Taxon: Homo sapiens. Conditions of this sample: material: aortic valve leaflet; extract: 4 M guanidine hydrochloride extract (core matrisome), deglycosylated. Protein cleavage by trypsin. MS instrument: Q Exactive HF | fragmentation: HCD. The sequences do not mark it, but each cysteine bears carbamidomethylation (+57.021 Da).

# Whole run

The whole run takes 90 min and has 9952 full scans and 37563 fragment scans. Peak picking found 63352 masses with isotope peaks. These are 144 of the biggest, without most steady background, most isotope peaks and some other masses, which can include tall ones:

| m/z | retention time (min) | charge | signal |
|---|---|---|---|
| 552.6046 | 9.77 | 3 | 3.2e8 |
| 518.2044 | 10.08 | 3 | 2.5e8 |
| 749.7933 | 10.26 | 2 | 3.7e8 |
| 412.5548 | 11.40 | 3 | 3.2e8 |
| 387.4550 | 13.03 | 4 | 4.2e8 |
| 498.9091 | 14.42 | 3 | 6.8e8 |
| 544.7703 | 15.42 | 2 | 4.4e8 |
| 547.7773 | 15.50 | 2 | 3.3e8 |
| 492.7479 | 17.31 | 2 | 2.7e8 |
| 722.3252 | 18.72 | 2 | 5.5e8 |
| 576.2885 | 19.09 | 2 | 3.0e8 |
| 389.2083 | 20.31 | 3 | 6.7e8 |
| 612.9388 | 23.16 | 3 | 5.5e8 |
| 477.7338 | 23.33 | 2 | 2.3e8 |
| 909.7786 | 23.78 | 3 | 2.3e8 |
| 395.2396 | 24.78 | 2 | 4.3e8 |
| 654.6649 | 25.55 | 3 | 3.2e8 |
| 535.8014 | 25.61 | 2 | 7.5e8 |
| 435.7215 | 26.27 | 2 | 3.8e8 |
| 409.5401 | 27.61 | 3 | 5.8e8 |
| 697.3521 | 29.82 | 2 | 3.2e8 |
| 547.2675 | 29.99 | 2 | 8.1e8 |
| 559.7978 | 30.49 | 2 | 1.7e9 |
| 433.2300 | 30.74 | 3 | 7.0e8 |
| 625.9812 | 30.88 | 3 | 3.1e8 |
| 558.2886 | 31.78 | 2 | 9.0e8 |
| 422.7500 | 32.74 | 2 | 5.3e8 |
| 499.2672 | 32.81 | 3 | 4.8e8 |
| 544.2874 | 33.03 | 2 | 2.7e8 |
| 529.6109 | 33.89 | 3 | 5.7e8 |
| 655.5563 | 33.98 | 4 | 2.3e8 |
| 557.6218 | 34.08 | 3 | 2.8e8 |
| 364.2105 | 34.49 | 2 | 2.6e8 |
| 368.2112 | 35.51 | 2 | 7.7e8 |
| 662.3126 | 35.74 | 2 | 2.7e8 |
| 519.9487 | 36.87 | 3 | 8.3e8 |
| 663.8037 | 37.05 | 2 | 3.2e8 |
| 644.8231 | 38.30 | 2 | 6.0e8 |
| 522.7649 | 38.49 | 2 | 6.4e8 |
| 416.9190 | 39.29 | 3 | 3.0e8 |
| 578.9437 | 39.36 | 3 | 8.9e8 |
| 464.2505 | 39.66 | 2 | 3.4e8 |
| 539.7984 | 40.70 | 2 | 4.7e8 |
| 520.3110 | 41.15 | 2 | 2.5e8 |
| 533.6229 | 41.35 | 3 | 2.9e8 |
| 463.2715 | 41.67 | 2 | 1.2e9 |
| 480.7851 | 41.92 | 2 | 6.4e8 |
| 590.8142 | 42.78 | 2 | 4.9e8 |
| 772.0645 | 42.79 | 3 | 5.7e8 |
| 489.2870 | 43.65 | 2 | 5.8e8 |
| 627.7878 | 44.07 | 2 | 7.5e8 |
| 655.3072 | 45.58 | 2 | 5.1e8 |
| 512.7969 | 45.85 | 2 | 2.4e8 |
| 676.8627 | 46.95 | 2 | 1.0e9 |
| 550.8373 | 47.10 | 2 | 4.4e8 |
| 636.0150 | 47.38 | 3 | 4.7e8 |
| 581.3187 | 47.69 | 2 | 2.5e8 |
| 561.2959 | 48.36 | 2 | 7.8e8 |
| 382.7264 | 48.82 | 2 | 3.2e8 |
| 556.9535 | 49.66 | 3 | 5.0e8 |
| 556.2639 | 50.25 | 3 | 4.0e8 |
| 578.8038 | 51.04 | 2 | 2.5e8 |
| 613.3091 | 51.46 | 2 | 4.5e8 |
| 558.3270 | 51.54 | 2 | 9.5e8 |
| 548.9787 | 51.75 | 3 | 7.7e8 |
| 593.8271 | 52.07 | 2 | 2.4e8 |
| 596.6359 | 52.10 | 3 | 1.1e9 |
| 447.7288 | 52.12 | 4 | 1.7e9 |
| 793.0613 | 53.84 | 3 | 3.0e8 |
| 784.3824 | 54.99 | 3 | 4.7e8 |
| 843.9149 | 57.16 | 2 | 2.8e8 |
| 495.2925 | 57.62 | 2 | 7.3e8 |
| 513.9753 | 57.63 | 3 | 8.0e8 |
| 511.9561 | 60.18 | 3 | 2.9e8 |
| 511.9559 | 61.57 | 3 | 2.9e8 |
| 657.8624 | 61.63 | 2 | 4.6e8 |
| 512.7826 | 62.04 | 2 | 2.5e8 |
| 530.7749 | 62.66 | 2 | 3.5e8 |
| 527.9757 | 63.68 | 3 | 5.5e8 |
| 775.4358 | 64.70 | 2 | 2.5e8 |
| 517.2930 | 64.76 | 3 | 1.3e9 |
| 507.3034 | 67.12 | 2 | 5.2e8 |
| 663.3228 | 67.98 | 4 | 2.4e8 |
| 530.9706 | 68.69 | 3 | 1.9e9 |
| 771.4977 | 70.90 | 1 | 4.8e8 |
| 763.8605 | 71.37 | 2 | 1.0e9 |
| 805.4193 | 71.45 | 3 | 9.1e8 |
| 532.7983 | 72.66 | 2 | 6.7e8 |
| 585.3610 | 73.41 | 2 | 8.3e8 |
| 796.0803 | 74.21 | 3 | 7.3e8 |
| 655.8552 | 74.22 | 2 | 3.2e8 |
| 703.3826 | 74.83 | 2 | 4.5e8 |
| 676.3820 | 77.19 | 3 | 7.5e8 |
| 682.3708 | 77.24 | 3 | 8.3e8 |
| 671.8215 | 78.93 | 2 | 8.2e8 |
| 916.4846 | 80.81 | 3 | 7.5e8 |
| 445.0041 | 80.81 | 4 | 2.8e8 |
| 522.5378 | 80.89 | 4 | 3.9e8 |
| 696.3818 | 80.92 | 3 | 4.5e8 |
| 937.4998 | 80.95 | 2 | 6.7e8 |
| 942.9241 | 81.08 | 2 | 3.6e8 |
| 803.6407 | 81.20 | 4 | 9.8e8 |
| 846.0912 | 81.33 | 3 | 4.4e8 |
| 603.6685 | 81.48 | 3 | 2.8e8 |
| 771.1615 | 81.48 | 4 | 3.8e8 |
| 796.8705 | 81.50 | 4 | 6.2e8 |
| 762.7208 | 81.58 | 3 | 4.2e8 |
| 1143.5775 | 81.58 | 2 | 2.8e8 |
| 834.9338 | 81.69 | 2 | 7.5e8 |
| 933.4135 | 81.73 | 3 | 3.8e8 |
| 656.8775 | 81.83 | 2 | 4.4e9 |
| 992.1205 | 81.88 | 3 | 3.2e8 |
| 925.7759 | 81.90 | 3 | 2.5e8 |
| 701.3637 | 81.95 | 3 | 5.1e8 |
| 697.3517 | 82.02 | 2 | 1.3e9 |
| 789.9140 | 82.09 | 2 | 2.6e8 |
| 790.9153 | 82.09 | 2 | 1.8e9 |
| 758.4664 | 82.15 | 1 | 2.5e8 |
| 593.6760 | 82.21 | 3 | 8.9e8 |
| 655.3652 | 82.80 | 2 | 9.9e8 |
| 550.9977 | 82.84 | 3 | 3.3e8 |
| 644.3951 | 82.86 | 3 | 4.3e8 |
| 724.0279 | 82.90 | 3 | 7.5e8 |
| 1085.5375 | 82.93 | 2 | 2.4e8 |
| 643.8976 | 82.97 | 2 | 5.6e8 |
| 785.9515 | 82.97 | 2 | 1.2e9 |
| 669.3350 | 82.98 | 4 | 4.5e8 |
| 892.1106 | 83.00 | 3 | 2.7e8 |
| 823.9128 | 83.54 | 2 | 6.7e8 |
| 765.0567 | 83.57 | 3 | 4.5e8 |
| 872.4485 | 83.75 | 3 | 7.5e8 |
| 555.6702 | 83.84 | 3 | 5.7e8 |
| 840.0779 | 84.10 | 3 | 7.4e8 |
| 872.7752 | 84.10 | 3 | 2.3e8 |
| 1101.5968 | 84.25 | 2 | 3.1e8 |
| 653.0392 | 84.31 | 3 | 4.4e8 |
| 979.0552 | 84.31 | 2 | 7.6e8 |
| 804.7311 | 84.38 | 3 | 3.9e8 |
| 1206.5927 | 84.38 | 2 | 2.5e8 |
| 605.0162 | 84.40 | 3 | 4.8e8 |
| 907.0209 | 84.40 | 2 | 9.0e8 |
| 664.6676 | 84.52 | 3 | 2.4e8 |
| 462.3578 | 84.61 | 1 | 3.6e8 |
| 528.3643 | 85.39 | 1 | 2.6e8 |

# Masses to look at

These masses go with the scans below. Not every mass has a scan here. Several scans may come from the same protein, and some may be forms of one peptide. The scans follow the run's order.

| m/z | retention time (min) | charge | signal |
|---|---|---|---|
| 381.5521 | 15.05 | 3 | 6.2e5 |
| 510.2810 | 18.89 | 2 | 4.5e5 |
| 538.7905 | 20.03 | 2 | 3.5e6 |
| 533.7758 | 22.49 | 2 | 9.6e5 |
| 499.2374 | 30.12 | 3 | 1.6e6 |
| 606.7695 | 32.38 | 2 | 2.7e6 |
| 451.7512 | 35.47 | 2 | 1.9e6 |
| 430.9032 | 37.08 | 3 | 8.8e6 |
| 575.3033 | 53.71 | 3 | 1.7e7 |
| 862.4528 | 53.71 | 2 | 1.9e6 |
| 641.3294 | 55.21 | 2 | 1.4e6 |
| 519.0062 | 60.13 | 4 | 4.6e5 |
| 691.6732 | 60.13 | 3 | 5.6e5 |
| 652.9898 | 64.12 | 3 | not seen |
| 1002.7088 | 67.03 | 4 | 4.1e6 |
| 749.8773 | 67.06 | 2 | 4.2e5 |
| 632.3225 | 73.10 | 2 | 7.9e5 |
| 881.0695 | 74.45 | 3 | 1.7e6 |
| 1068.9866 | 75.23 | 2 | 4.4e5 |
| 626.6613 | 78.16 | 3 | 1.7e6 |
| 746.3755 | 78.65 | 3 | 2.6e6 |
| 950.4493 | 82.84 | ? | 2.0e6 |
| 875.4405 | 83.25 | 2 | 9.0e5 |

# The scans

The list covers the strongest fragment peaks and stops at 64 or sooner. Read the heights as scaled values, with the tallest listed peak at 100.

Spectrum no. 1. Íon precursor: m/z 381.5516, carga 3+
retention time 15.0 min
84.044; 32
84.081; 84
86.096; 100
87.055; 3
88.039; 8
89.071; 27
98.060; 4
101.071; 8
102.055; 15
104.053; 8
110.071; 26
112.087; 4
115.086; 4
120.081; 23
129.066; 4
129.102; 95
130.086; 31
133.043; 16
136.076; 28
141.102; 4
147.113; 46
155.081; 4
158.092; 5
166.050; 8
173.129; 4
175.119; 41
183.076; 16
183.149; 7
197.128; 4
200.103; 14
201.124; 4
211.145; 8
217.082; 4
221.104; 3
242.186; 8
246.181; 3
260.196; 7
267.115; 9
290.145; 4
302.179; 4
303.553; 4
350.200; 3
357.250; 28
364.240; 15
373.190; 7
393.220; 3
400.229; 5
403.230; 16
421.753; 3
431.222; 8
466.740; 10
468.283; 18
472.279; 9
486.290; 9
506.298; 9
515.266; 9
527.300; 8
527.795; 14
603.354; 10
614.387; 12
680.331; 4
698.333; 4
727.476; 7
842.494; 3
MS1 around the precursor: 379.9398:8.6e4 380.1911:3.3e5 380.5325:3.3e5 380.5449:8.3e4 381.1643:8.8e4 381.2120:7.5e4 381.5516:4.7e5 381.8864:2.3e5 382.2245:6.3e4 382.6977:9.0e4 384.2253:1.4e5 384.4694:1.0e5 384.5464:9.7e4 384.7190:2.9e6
Leading candidate: AQTDLKEPLK (0.99)
Ions assigned: 86.096 is immonium L/I; 129.102 is y1-H2O+; 84.081 is immonium K-NH3; 147.113 is y1+; 84.044 is immonium E-H2O; 130.086 is y1-NH3+; 357.250 is y3+; 468.283 is y4-H2O+; 183.076 is b2-NH3+; 364.240 is y6++; 102.055 is immonium E; 527.795 is y9-NH3++; 200.103 is b2+; 614.387 is y5+; 472.279 is y8++; 486.290 is y4+; 101.071 is immonium Q; 527.300 is y9-H2O++; 242.186 is y2-H2O+; 88.039 is immonium D; 727.476 is y6+; 260.196 is y2+; 421.753 is y7++; 842.494 is y7+

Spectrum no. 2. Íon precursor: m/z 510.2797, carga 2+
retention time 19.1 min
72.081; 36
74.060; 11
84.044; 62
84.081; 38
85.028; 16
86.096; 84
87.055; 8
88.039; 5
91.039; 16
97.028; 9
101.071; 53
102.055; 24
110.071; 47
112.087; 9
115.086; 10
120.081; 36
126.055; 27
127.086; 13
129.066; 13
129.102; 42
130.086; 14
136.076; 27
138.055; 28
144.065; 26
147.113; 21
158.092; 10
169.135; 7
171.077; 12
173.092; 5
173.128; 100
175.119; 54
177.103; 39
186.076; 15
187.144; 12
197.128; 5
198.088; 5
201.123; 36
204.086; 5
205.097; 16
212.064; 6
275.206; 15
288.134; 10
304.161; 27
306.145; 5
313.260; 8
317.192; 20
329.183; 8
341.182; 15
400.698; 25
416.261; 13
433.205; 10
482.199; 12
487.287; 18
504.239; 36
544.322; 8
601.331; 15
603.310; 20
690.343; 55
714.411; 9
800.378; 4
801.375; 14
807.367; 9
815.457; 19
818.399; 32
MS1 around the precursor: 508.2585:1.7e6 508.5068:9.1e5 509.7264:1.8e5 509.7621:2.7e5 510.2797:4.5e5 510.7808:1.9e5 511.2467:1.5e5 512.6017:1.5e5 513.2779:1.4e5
Leading candidate: GFTLNPDKK (0.99)
Ions assigned: 86.096 is immonium L/I; 129.102 is y1-H2O+; 177.103 is a2+; 84.081 is immonium K-NH3; 120.081 is immonium F; 147.113 is y1+; 815.457 is y7+; 487.287 is y4+; 205.097 is b2+; 341.182 is int PDK; 275.206 is y2+; 601.331 is y5+; 130.086 is y1-NH3+; 74.060 is immonium T; 288.134 is b3-H2O+; 714.411 is y6+; 87.055 is immonium N; 329.183 is int TLN; 88.039 is immonium D; 306.145 is b3+

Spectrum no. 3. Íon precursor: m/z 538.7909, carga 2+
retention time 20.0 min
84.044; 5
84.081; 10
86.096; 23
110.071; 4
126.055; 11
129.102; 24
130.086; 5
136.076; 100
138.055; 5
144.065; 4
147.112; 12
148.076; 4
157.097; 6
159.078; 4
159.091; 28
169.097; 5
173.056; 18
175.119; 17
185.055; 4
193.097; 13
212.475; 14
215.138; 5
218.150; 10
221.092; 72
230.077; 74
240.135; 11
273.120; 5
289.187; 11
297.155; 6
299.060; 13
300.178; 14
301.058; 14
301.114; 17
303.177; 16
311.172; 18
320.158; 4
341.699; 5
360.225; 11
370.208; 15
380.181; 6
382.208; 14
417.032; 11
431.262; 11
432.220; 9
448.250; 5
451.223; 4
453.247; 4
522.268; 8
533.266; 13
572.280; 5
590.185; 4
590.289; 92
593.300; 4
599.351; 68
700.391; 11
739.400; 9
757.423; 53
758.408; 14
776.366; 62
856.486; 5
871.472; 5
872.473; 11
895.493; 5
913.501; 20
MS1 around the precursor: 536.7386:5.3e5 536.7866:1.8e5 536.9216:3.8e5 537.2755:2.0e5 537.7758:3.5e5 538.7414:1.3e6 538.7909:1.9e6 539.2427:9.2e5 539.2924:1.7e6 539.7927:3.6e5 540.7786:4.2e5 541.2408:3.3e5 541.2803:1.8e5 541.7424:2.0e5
Leading candidate: YGVGTPAAAAAK (0.99)
Ions assigned: 136.076 is immonium Y; 221.092 is b2+; 599.351 is y7+; 757.423 is y9+; 129.102 is y1-H2O+; 913.501 is y11+; 311.172 is int PAAA; 370.208 is y9-H2O++; 382.208 is int PAAAA; 300.178 is y7++; 193.097 is a2+; 147.112 is y1+; 289.187 is y3+; 360.225 is y4+; 240.135 is int PAA; 431.262 is y5+; 700.391 is y8+; 218.150 is y2+; 84.081 is immonium K-NH3; 739.400 is y9-H2O+; 157.097 is int GV; 169.097 is int PA; 341.699 is y8-H2O++; 130.086 is y1-NH3+; 448.250 is y11-H2O++; 895.493 is y11-H2O+; 856.486 is y10+; 320.158 is b3+; 159.078 is int GT; 453.247 is int PAAAAA
Apparently also in the isolation window: DGGAWGTEQR (2+, m/z 538.74): 173.056 is b2+; 175.119 is y1+; 230.077 is b3+; 301.114 is b4+; 303.177 is y2+; 432.220 is y3+; 533.266 is y4+; 590.289 is y5+; 776.366 is y6+

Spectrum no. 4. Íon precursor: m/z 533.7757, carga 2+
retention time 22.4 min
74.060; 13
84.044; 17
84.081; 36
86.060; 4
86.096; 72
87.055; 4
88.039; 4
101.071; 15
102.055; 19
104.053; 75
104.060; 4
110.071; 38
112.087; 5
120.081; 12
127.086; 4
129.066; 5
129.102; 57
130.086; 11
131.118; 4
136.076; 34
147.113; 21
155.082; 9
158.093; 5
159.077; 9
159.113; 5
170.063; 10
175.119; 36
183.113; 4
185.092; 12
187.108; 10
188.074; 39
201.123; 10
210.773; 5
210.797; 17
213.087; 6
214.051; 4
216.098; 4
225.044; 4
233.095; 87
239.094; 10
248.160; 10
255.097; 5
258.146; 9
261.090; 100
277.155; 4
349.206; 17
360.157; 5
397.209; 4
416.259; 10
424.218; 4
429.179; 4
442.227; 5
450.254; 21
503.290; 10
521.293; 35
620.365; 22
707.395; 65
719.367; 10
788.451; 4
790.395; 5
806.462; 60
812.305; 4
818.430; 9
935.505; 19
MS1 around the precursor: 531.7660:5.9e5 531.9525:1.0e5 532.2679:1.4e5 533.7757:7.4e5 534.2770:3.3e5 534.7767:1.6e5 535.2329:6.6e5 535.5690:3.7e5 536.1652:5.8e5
Leading candidate: MEVSVATTTK (0.99)
Ions assigned: 261.090 is b2+; 233.095 is a2+; 104.053 is immonium M; 707.395 is y7+; 806.462 is y8+; 129.102 is y1-H2O+; 84.081 is immonium K-NH3; 521.293 is y5+; 620.365 is y6+; 147.113 is y1+; 450.254 is y4+; 102.055 is immonium E; 935.505 is y9+; 349.206 is y3+; 84.044 is immonium E-H2O; 74.060 is immonium T; 130.086 is y1-NH3+; 248.160 is y2+; 187.108 is int VS; 258.146 is int SVA; 360.157 is b3+; 159.113 is int VS-CO; 429.179 is b4-H2O+; 788.451 is y8-H2O+

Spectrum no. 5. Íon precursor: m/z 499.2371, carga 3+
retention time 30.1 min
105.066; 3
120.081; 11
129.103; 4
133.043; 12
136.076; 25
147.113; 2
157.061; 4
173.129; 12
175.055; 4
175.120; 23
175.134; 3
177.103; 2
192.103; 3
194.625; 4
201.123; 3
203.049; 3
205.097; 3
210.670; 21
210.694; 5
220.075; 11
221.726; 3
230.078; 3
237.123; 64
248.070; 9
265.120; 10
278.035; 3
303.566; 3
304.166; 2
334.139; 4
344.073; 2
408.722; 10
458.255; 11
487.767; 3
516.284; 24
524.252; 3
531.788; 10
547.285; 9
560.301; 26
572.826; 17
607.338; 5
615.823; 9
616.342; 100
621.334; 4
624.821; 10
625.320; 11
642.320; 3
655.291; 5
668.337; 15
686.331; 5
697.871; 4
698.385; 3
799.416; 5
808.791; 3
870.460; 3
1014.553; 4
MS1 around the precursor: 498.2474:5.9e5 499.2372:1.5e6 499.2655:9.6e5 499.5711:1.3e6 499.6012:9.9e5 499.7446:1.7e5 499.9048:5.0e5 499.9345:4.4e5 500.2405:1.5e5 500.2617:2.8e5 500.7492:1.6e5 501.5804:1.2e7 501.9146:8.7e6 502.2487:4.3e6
Leading candidate: CSEGFVLAEDGRR (0.99)
Ions assigned: 560.301 is y10++; 175.120 is y1+; 668.337 is y12++; 133.043 is a1+; 625.320 is y11++ M+1; 120.081 is immonium F; 458.255 is y8++; 220.075 is a2+; 531.788 is y9++; 408.722 is y7++; 624.821 is y11++; 248.070 is b2+; 615.823 is y11-H2O++; 799.416 is y7-NH3+; 686.331 is y6-NH3+; 334.139 is int EGF; 194.625 is y3++; 304.166 is int GFV

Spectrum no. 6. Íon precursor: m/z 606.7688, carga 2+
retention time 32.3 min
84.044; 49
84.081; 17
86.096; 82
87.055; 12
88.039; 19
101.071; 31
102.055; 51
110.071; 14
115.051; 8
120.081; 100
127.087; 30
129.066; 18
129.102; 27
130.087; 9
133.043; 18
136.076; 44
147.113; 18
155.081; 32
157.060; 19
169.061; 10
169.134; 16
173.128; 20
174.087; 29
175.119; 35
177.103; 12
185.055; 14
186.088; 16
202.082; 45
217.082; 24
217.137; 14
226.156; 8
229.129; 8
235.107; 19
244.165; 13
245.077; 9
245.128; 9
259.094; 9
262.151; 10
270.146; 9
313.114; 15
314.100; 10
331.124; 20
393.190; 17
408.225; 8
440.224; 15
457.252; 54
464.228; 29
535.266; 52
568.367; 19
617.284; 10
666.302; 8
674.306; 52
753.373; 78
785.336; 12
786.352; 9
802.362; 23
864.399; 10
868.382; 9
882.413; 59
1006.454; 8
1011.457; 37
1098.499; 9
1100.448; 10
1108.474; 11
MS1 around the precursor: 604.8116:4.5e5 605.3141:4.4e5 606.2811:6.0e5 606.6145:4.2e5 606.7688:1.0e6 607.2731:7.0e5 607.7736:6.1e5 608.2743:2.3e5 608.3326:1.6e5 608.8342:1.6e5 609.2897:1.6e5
Leading candidate: NSEEFAAAMSR (0.99)
Ions assigned: 120.081 is immonium F; 753.373 is y7+; 882.413 is y8+; 535.266 is y5+; 102.055 is immonium E; 84.044 is immonium E-H2O; 202.082 is b2+; 1011.457 is y9+; 175.119 is y1+; 174.087 is a2+; 464.228 is y4+; 331.124 is b3+; 393.190 is y3+; 313.114 is b3-H2O+; 185.055 is b2-NH3+; 87.055 is a1+; 864.399 is y8-H2O+; 314.100 is b3-NH3+; 262.151 is y2+; 1098.499 is y10+; 245.128 is y2-NH3+

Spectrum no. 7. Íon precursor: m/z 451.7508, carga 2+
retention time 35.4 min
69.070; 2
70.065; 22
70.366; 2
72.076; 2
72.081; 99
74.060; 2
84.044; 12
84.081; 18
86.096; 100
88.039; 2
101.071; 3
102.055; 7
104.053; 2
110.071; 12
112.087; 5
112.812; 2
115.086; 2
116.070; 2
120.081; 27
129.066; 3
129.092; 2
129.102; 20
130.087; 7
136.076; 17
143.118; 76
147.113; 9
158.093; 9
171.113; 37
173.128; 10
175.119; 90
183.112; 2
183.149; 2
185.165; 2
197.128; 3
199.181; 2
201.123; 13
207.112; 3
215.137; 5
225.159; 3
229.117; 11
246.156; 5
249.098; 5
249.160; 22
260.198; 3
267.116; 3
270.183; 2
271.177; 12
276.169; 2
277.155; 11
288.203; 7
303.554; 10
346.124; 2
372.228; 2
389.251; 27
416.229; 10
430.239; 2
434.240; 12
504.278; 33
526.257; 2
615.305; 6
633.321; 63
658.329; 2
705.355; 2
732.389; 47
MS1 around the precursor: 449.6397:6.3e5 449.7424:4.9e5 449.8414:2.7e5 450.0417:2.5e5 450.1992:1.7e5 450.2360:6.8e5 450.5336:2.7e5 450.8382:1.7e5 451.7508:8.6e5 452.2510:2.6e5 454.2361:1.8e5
Leading candidate: GLVEDTLR (0.99)
Ions assigned: 86.096 is immonium L/I; 72.081 is immonium V; 175.119 is y1+; 143.118 is a2+; 633.321 is y5+; 732.389 is y6+; 171.113 is b2+; 504.278 is y4+; 389.251 is y3+; 201.123 is int VE-CO; 271.177 is y2-NH3+; 84.044 is immonium E-H2O; 229.117 is int VE; 158.093 is y1-NH3+; 102.055 is immonium E; 288.203 is y2+; 112.087 is immonium R-NH3; 215.137 is int TL; 197.128 is int TL-H2O; 74.060 is immonium T; 270.183 is b3+; 88.039 is immonium D; 346.124 is int EDT; 372.228 is y3-NH3+

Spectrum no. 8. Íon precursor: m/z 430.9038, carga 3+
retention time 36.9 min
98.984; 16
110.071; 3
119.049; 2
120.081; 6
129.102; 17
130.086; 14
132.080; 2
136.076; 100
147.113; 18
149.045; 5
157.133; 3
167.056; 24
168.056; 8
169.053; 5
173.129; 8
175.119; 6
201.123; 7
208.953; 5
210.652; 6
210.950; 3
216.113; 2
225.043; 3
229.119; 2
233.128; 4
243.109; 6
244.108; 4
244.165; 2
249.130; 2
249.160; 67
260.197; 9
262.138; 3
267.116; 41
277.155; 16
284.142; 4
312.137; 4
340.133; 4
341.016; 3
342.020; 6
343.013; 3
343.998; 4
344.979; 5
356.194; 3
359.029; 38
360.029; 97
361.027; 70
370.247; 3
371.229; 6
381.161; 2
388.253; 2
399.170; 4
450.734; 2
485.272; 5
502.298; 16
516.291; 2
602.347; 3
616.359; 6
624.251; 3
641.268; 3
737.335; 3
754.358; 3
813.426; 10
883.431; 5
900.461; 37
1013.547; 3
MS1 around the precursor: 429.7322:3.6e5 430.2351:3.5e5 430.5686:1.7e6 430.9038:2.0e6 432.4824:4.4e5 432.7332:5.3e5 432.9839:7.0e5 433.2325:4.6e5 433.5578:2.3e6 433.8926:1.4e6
Leading candidate: no confident match

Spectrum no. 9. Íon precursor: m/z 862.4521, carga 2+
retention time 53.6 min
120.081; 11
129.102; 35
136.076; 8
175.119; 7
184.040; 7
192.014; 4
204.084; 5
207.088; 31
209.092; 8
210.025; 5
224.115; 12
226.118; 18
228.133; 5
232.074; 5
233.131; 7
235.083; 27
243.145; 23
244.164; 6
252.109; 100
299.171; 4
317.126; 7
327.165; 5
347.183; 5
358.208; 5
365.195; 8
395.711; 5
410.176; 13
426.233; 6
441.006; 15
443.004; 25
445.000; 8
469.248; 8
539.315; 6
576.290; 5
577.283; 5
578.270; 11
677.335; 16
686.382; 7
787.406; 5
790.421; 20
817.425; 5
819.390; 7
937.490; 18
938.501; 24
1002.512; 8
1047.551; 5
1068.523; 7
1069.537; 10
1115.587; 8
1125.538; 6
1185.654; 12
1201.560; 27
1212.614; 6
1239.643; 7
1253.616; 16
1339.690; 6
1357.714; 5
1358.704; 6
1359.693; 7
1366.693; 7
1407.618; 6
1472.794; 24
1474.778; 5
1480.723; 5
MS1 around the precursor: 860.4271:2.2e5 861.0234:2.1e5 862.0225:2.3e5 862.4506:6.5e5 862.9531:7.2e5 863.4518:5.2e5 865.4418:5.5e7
Leading candidate: HNPTGAVLFMGQINKP (0.99)
Ions assigned: 252.109 is b2+; 235.083 is b2-NH3+; 1472.794 is y14+; 243.145 is int NK; 790.421 is b8+; 937.490 is b9+; 1253.616 is b12+; 677.335 is b7+; 224.115 is a2+; 120.081 is immonium F; 578.270 is b6+; 469.248 is b9++; 1068.523 is b10+; 1366.693 is b13+; 317.126 is int MGQ; 1358.704 is y13-NH3+; 539.315 is int PTGAVL; 426.233 is int PTGAV; 244.164 is y2+; 1125.538 is b11+; 358.208 is y3+; 787.406 is y7+; 1047.551 is y9+; 1480.723 is b14+; 327.165 is int PTGA; 228.133 is int IN; 395.711 is b8++; 1357.714 is y13-H2O+; 299.171 is int GQI

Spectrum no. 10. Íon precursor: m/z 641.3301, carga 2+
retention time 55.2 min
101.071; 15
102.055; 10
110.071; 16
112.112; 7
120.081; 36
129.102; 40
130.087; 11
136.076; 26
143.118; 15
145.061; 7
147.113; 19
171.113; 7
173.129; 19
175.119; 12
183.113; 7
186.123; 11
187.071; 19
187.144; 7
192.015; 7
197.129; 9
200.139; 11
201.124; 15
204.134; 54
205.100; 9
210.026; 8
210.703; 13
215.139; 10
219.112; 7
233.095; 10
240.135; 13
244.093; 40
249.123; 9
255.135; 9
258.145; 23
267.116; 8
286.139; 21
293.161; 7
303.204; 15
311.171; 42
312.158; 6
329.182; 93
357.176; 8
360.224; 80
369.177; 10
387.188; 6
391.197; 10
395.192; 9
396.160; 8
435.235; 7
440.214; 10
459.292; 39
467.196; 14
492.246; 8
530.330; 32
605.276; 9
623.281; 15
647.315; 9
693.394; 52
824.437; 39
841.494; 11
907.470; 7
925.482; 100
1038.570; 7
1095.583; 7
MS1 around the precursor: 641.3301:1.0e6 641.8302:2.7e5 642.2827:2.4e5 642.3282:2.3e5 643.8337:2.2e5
Leading candidate: AN[Deamidated]GITMYAVGVGK (0.98)
Ions assigned: 925.482 is y9+; 329.182 is a4+; 360.224 is y4+; 204.134 is y2+; 693.394 is y7+; 129.102 is y1-H2O+; 244.093 is b3+; 459.292 is y5+; 824.437 is y8+; 530.330 is y6+; 136.076 is immonium Y; 286.139 is int N[Deamidated]GI; 147.113 is y1+; 187.071 is b2+; 303.204 is y3+; 143.118 is int GI-CO; 467.196 is int TMYA; 186.123 is y2-H2O+; 130.087 is y1-NH3+; 233.095 is int TM; 215.139 is int IT; 391.197 is int YAVG; 440.214 is b5-H2O+; 197.129 is int IT-H2O; 205.100 is int TM-CO; 396.160 is int TMY; 357.176 is b4+; 1038.570 is y10+; 1095.583 is y11+; 907.470 is y9-H2O+; 187.144 is int IT-CO; 171.113 is int GI; 387.188 is int N[Deamidated]GIT

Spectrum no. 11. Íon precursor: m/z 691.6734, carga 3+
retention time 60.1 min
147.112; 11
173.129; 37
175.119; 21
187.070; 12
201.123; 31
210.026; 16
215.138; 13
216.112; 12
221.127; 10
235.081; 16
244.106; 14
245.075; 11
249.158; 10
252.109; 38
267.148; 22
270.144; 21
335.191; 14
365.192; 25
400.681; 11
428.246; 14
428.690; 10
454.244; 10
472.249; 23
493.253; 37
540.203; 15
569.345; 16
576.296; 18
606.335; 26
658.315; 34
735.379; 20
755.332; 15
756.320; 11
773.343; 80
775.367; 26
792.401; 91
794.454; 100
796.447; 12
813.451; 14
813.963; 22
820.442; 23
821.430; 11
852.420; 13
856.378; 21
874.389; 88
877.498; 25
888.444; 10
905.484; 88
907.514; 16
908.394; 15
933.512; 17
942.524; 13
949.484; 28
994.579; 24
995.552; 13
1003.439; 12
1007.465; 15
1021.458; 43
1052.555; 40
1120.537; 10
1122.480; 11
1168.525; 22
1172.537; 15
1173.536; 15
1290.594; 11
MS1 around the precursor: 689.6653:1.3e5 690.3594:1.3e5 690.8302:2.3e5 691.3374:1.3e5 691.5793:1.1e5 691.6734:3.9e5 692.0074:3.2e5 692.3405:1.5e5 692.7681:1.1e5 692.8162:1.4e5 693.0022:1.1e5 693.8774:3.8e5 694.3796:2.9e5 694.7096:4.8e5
Leading candidate: NHLQLEGLFFTN[Deamidated]GEHTSK (0.99)
Ions assigned: 792.401 is b7+; 905.484 is b8+; 874.389 is y8+; 773.343 is y7+; 1021.458 is y9+; 1052.555 is b9+; 252.109 is b2+; 493.253 is b4+; 658.315 is y6+; 606.335 is b5+; 775.367 is b7-NH3+; 365.192 is b3+; 472.249 is y4+; 1168.525 is y10+; 856.378 is y8-H2O+; 735.379 is b6+; 235.081 is b2-NH3+; 755.332 is y7-H2O+; 335.191 is y3+; 1003.439 is y9-H2O+; 187.070 is int EG; 147.112 is y1+; 756.320 is y7-NH3+; 454.244 is y4-H2O+; 428.690 is y8-H2O++

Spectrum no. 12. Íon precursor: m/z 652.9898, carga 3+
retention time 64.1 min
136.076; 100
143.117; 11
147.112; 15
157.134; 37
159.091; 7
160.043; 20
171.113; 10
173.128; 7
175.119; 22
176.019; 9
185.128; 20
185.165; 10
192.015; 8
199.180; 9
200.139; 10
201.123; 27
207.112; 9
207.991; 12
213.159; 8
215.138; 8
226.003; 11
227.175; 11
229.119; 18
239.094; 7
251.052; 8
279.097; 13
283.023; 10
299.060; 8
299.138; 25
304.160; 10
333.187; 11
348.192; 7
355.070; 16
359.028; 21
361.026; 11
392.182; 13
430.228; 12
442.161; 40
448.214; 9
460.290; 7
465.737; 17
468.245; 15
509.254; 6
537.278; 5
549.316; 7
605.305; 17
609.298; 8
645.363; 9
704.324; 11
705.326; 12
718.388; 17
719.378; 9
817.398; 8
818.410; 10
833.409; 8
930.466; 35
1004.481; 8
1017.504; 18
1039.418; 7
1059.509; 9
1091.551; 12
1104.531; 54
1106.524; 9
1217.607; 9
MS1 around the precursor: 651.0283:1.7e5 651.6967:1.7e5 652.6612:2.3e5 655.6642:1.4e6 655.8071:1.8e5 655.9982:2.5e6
Leading candidate: RNGITKMEESAEYEAAR isolated at M+2 (0.15) / HHRHPRGGSCLAAAHHR (0.10)
The fragments do not clearly separate these candidates.
Ions assigned under the best match: 136.076 is immonium Y; 930.466 is b8+; 175.119 is y1+; 465.737 is b8++; 1217.607 is b11+; 1059.509 is b9+; 609.298 is y5+

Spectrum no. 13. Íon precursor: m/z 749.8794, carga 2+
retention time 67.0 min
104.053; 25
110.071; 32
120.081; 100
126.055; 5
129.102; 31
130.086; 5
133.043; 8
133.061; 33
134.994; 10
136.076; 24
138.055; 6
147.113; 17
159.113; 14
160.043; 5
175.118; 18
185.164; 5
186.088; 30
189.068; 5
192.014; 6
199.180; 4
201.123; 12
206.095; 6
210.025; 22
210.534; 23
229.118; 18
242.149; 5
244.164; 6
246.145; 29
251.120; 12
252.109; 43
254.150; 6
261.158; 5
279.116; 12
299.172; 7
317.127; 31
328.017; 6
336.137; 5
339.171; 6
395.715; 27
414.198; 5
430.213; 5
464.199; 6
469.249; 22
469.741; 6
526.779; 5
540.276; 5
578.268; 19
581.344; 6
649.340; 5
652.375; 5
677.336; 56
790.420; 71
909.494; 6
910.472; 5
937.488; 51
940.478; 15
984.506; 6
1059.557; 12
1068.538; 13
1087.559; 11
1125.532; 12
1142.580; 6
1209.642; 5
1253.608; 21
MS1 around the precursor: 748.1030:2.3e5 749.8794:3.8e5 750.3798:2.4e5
Relative to scan 9, the neutral mass is about 225.15 Da lighter. Recurring here: scan 9's b6+, b7+, b8+, b8++, b9+, b9++, b10+ and b12+. Moved by the same mass: that scan's y3+ to 133.061 (y1+ here).
Leading candidate: HNPTGAVLFMGQIN (0.99)
Ions assigned: 120.081 is immonium F; 790.420 is b8+; 677.336 is b7+; 937.488 is b9+; 252.109 is b2+; 133.061 is y1+; 110.071 is immonium H; 317.127 is int MGQ; 186.088 is int GQ; 246.145 is y2+; 395.715 is b8++; 104.053 is immonium M; 469.249 is b9++; 1253.608 is b12+; 578.268 is b6+; 229.118 is y2-NH3+; 1068.538 is b10+; 251.120 is int FM-CO; 279.116 is int FM; 299.172 is int GQI; 464.199 is int FMGQ; 909.494 is a9+; 339.171 is b7++; 649.340 is a7+; 242.149 is int QI; 414.198 is y4-NH3+; 336.137 is int FMG; 189.068 is int MG; 430.213 is int MGQI; 261.158 is int LF

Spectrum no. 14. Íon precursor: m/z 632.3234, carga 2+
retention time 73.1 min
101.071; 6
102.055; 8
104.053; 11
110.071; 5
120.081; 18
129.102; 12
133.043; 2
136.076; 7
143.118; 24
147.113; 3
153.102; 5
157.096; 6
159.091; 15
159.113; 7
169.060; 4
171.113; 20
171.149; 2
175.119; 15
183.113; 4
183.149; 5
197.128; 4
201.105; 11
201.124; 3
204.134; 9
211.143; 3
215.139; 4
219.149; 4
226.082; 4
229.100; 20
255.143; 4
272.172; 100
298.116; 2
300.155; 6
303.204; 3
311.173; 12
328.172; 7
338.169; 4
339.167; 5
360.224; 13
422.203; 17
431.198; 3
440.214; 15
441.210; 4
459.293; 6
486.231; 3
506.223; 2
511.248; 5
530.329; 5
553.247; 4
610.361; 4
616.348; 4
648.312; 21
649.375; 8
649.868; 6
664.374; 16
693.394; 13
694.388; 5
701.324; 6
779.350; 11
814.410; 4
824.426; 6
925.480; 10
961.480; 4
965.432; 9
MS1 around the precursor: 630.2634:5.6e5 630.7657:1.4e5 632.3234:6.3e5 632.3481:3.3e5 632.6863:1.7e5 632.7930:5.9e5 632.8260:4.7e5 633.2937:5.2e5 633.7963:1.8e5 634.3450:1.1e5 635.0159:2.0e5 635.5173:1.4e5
Relative to scan 10, the neutral mass is about 18.01 Da lighter. The peaks in common include scan 10's y2+, y3+, y4+, y5+, y6+, y7+, y8+ and y9+. Moved by the same mass: that scan's b2+ to 169.060, b3+ to 226.082, b4+ to 339.167.
Leading candidate: AN[Ammonia-loss]GITMYAVGVGK (0.70)
Ions assigned: 422.203 is b5-H2O+; 440.214 is b5+; 360.224 is y4+; 693.394 is y7+; 311.173 is a4+; 129.102 is y1-H2O+; 104.053 is immonium M; 925.480 is y9+; 204.134 is y2+; 136.076 is immonium Y; 824.426 is y8+; 459.293 is y5+; 339.167 is b4+; 530.329 is y6+; 226.082 is b3+; 553.247 is b6-H2O+; 169.060 is b2+; 147.113 is y1+; 303.204 is y3+

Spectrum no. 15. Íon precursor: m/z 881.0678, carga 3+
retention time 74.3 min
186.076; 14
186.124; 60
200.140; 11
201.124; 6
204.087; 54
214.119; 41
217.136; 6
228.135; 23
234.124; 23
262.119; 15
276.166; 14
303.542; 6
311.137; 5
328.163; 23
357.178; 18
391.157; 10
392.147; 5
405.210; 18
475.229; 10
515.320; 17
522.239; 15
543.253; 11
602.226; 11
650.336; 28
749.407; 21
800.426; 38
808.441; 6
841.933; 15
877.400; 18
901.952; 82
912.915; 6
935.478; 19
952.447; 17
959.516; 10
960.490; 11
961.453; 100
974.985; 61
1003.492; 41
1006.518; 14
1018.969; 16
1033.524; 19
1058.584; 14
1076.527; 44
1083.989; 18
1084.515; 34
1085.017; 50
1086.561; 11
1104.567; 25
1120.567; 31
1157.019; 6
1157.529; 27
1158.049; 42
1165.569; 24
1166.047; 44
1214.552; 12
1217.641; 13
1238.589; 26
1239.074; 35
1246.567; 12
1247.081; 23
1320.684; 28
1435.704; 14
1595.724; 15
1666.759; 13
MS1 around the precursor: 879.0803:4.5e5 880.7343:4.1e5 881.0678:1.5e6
Leading candidate: NVNFEDPASACDSINAW[Trp->Kynurenin]VKNETR (0.30)
Ions assigned: 186.124 is a2+; 214.119 is b2+; 1157.529 is y20++; 328.163 is b3+; 405.210 is y3+; 1083.989 is y19++; 276.166 is y2+; 1217.641 is y10-NH3+; 1214.552 is y21++; 475.229 is b4+; 311.137 is b3-NH3+

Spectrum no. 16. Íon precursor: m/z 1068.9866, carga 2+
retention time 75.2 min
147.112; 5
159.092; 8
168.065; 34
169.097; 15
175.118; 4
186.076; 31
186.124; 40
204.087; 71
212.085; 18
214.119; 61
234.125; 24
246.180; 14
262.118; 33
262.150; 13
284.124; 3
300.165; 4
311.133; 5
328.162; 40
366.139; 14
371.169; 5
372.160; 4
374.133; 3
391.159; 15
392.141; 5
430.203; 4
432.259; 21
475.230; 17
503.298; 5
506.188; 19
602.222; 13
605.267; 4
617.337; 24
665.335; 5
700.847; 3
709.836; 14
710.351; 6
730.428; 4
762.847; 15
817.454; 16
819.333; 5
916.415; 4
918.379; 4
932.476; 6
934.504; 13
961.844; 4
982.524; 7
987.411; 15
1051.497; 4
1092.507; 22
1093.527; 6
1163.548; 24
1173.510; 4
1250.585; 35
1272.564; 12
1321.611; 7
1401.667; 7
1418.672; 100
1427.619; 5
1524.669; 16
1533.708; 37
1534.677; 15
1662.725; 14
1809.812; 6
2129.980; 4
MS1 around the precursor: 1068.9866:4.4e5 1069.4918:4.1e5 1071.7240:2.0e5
Leading candidate: NVNFEDPASACDSINAWVK (0.99)
Ions assigned: 1418.672 is y13+; 214.119 is b2+; 186.124 is a2+; 328.162 is b3+; 1533.708 is y14+; 1250.585 is y11+; 262.118 is int NF; 1163.548 is y10+; 617.337 is y5+; 234.125 is int NF-CO; 1092.507 is y9+; 432.259 is y3+; 506.188 is int NFED; 475.230 is b4+; 817.454 is y7+; 391.159 is int NFE; 169.097 is int PA; 709.836 is y13++; 1662.725 is y15+; 246.180 is y2+; 602.222 is int PASACD; 159.092 is immonium W; 1401.667 is y13-NH3+; 1321.611 is y12+; 1809.812 is y16+; 932.476 is y8+; 503.298 is y4+; 147.112 is y1+; 311.133 is b3-NH3+; 392.141 is int FED; 300.165 is a3+; 730.428 is y6+; 284.124 is int DPA; 374.133 is int FED-H2O; 700.847 is y13-H2O++

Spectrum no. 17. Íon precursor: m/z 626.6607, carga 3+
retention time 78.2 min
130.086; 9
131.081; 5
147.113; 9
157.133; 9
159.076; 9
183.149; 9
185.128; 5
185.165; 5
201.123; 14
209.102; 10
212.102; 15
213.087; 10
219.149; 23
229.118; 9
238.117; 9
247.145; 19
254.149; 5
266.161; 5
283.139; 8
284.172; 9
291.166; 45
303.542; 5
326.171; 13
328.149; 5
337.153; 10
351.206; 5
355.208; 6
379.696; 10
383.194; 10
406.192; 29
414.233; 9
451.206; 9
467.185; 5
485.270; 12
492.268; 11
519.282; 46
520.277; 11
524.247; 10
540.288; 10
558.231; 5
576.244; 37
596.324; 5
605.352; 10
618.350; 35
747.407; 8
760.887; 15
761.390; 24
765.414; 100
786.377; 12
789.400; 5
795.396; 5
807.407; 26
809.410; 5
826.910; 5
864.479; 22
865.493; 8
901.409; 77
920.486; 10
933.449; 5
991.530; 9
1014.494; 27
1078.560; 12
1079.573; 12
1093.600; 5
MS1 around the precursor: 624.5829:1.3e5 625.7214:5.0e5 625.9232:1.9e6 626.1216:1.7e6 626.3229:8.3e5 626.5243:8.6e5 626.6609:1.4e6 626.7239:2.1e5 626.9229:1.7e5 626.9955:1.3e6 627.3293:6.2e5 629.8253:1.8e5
Leading candidate: KCTEGPIDLVFVIDGSK (0.99)
Ions assigned: 765.414 is y7+; 901.409 is b8+; 519.282 is y5+; 291.166 is y3+; 576.244 is b5+; 618.350 is y6+; 406.192 is y4+; 1014.494 is b9+; 219.149 is int VF-CO; 864.479 is y8+; 247.145 is int VF; 201.123 is int ID-CO; 326.171 is int PID; 786.377 is b7+; 337.153 is b6++; 383.194 is int GPID; 147.113 is y1+; 130.086 is y1-NH3+; 229.118 is int ID; 451.206 is b8++; 747.407 is y7-H2O+; 328.149 is b6-H2O++; 558.231 is b5-H2O+

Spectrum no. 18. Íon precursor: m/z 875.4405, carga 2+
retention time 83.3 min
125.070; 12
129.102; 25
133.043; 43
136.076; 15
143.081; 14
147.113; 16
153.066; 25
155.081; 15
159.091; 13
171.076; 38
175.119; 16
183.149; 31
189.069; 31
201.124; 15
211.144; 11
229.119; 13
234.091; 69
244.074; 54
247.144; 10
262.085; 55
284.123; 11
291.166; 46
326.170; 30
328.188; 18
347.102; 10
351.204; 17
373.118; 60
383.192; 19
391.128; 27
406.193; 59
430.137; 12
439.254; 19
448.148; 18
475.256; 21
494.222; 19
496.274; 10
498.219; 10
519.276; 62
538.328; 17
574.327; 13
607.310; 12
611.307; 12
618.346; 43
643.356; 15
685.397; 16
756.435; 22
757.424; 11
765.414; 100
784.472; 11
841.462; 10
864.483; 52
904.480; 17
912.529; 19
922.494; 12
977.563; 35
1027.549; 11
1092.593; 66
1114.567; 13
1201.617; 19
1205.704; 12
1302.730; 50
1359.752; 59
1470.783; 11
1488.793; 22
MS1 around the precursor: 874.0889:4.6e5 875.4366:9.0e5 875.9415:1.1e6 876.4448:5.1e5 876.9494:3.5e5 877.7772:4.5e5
Relative to scan 17, the neutral mass is about 128.09 Da lighter. The peaks in common include that scan's y1+, y3+, y4+, y5+, y6+, y7+ and y8+. Moved by the same mass: that scan's b5+ to 448.148 (b4+ here).
Leading candidate: CTEGPIDLVFVIDGSK (0.99)
Ions assigned: 765.414 is y7+; 234.091 is a2+; 1092.593 is y10+; 519.276 is y5+; 373.118 is b3-H2O+; 406.193 is y4+; 1359.752 is y13+; 262.085 is b2+; 244.074 is b2-H2O+; 864.483 is y8+; 1302.730 is y12+; 291.166 is y3+; 618.346 is y6+; 133.043 is a1+; 977.563 is y9+; 183.149 is int PI-CO; 326.170 is int PID; 391.128 is b3+; 129.102 is y1-H2O+; 1488.793 is y14+; 475.256 is int DLVF; 383.192 is int GPID; 439.254 is int PIDL; 328.188 is int DLV; 448.148 is b4+; 147.113 is y1+; 155.081 is int GP; 201.124 is int ID-CO; 643.356 is y12-NH3++; 229.119 is int ID; 430.137 is b4-H2O+; 211.144 is int PI; 1470.783 is y14-H2O+; 284.123 is int EGP; 247.144 is int VF

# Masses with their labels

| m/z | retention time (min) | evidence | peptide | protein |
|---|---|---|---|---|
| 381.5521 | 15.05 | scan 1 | AQTDLKEPLK | SERPINE2 |
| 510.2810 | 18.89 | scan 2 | GFTLNPDKK | MATN2 |
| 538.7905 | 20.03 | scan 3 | YGVGTPAAAAAK | a variant or close relative of ELN |
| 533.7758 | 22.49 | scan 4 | MEVSVATTTK | APOB |
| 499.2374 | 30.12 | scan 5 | CSEGFVLAEDGRR | MATN2 |
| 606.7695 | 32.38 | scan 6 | NSEEFAAAMSR | APOB |
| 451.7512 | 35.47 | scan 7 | GLVEDTLR | PLEC |
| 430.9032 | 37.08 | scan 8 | not assigned | - |
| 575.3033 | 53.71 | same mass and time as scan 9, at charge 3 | HNPTGAVLFMGQINKP | SERPINE2 |
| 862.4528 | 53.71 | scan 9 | HNPTGAVLFMGQINKP | SERPINE2 |
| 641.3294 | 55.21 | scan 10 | AN[Deamidated]GITMYAVGVGK | MATN2 |
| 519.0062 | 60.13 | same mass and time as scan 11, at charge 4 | NHLQLEGLFFTN[Deamidated]GEHTSK | APOB |
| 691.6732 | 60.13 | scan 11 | NHLQLEGLFFTN[Deamidated]GEHTSK | APOB |
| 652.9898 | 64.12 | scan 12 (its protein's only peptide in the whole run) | RNGITKMEESAEYEAAR isolated at M+2 (only a guess) | TADA2B, if the peptide is right (rests on one peptide) |
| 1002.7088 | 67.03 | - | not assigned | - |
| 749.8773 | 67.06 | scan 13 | HNPTGAVLFMGQIN | SERPINE2 |
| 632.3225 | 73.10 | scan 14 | AN[Ammonia-loss]GITMYAVGVGK (uncertain) | MATN2, if the peptide is right |
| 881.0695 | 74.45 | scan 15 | NVNFEDPASACDSINAW[Trp->Kynurenin]VKNETR (only a guess) | SERPINE2, if the peptide is right |
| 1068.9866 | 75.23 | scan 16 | NVNFEDPASACDSINAWVK | SERPINE2 |
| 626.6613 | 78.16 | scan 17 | KCTEGPIDLVFVIDGSK | MATN2 |
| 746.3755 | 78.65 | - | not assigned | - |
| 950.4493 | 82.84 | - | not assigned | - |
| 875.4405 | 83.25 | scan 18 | CTEGPIDLVFVIDGSK | MATN2 |

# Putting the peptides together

- Scans 1, 9, 13 and 16: 4 peptides of Glia-derived nexin (SERPINE2, P07093). These scans cover residues 140-158, 300-309 and 383-398 of its 398 residues. Scan 15 may belong here too.
- Scans 2, 5, 10, 17 and 18: 5 peptides of Matrilin-2 (MATN2, O00339). These scans cover residues 390-398, 633-645, 648-664 and 784-796 of its 956 residues. Scan 14 may belong here too.
- Scans 4, 6 and 11: 3 peptides of Apolipoprotein B-100 (APOB, P04114). These scans cover residues 118-128, 3421-3430 and 3569-3586 of its 4563 residues.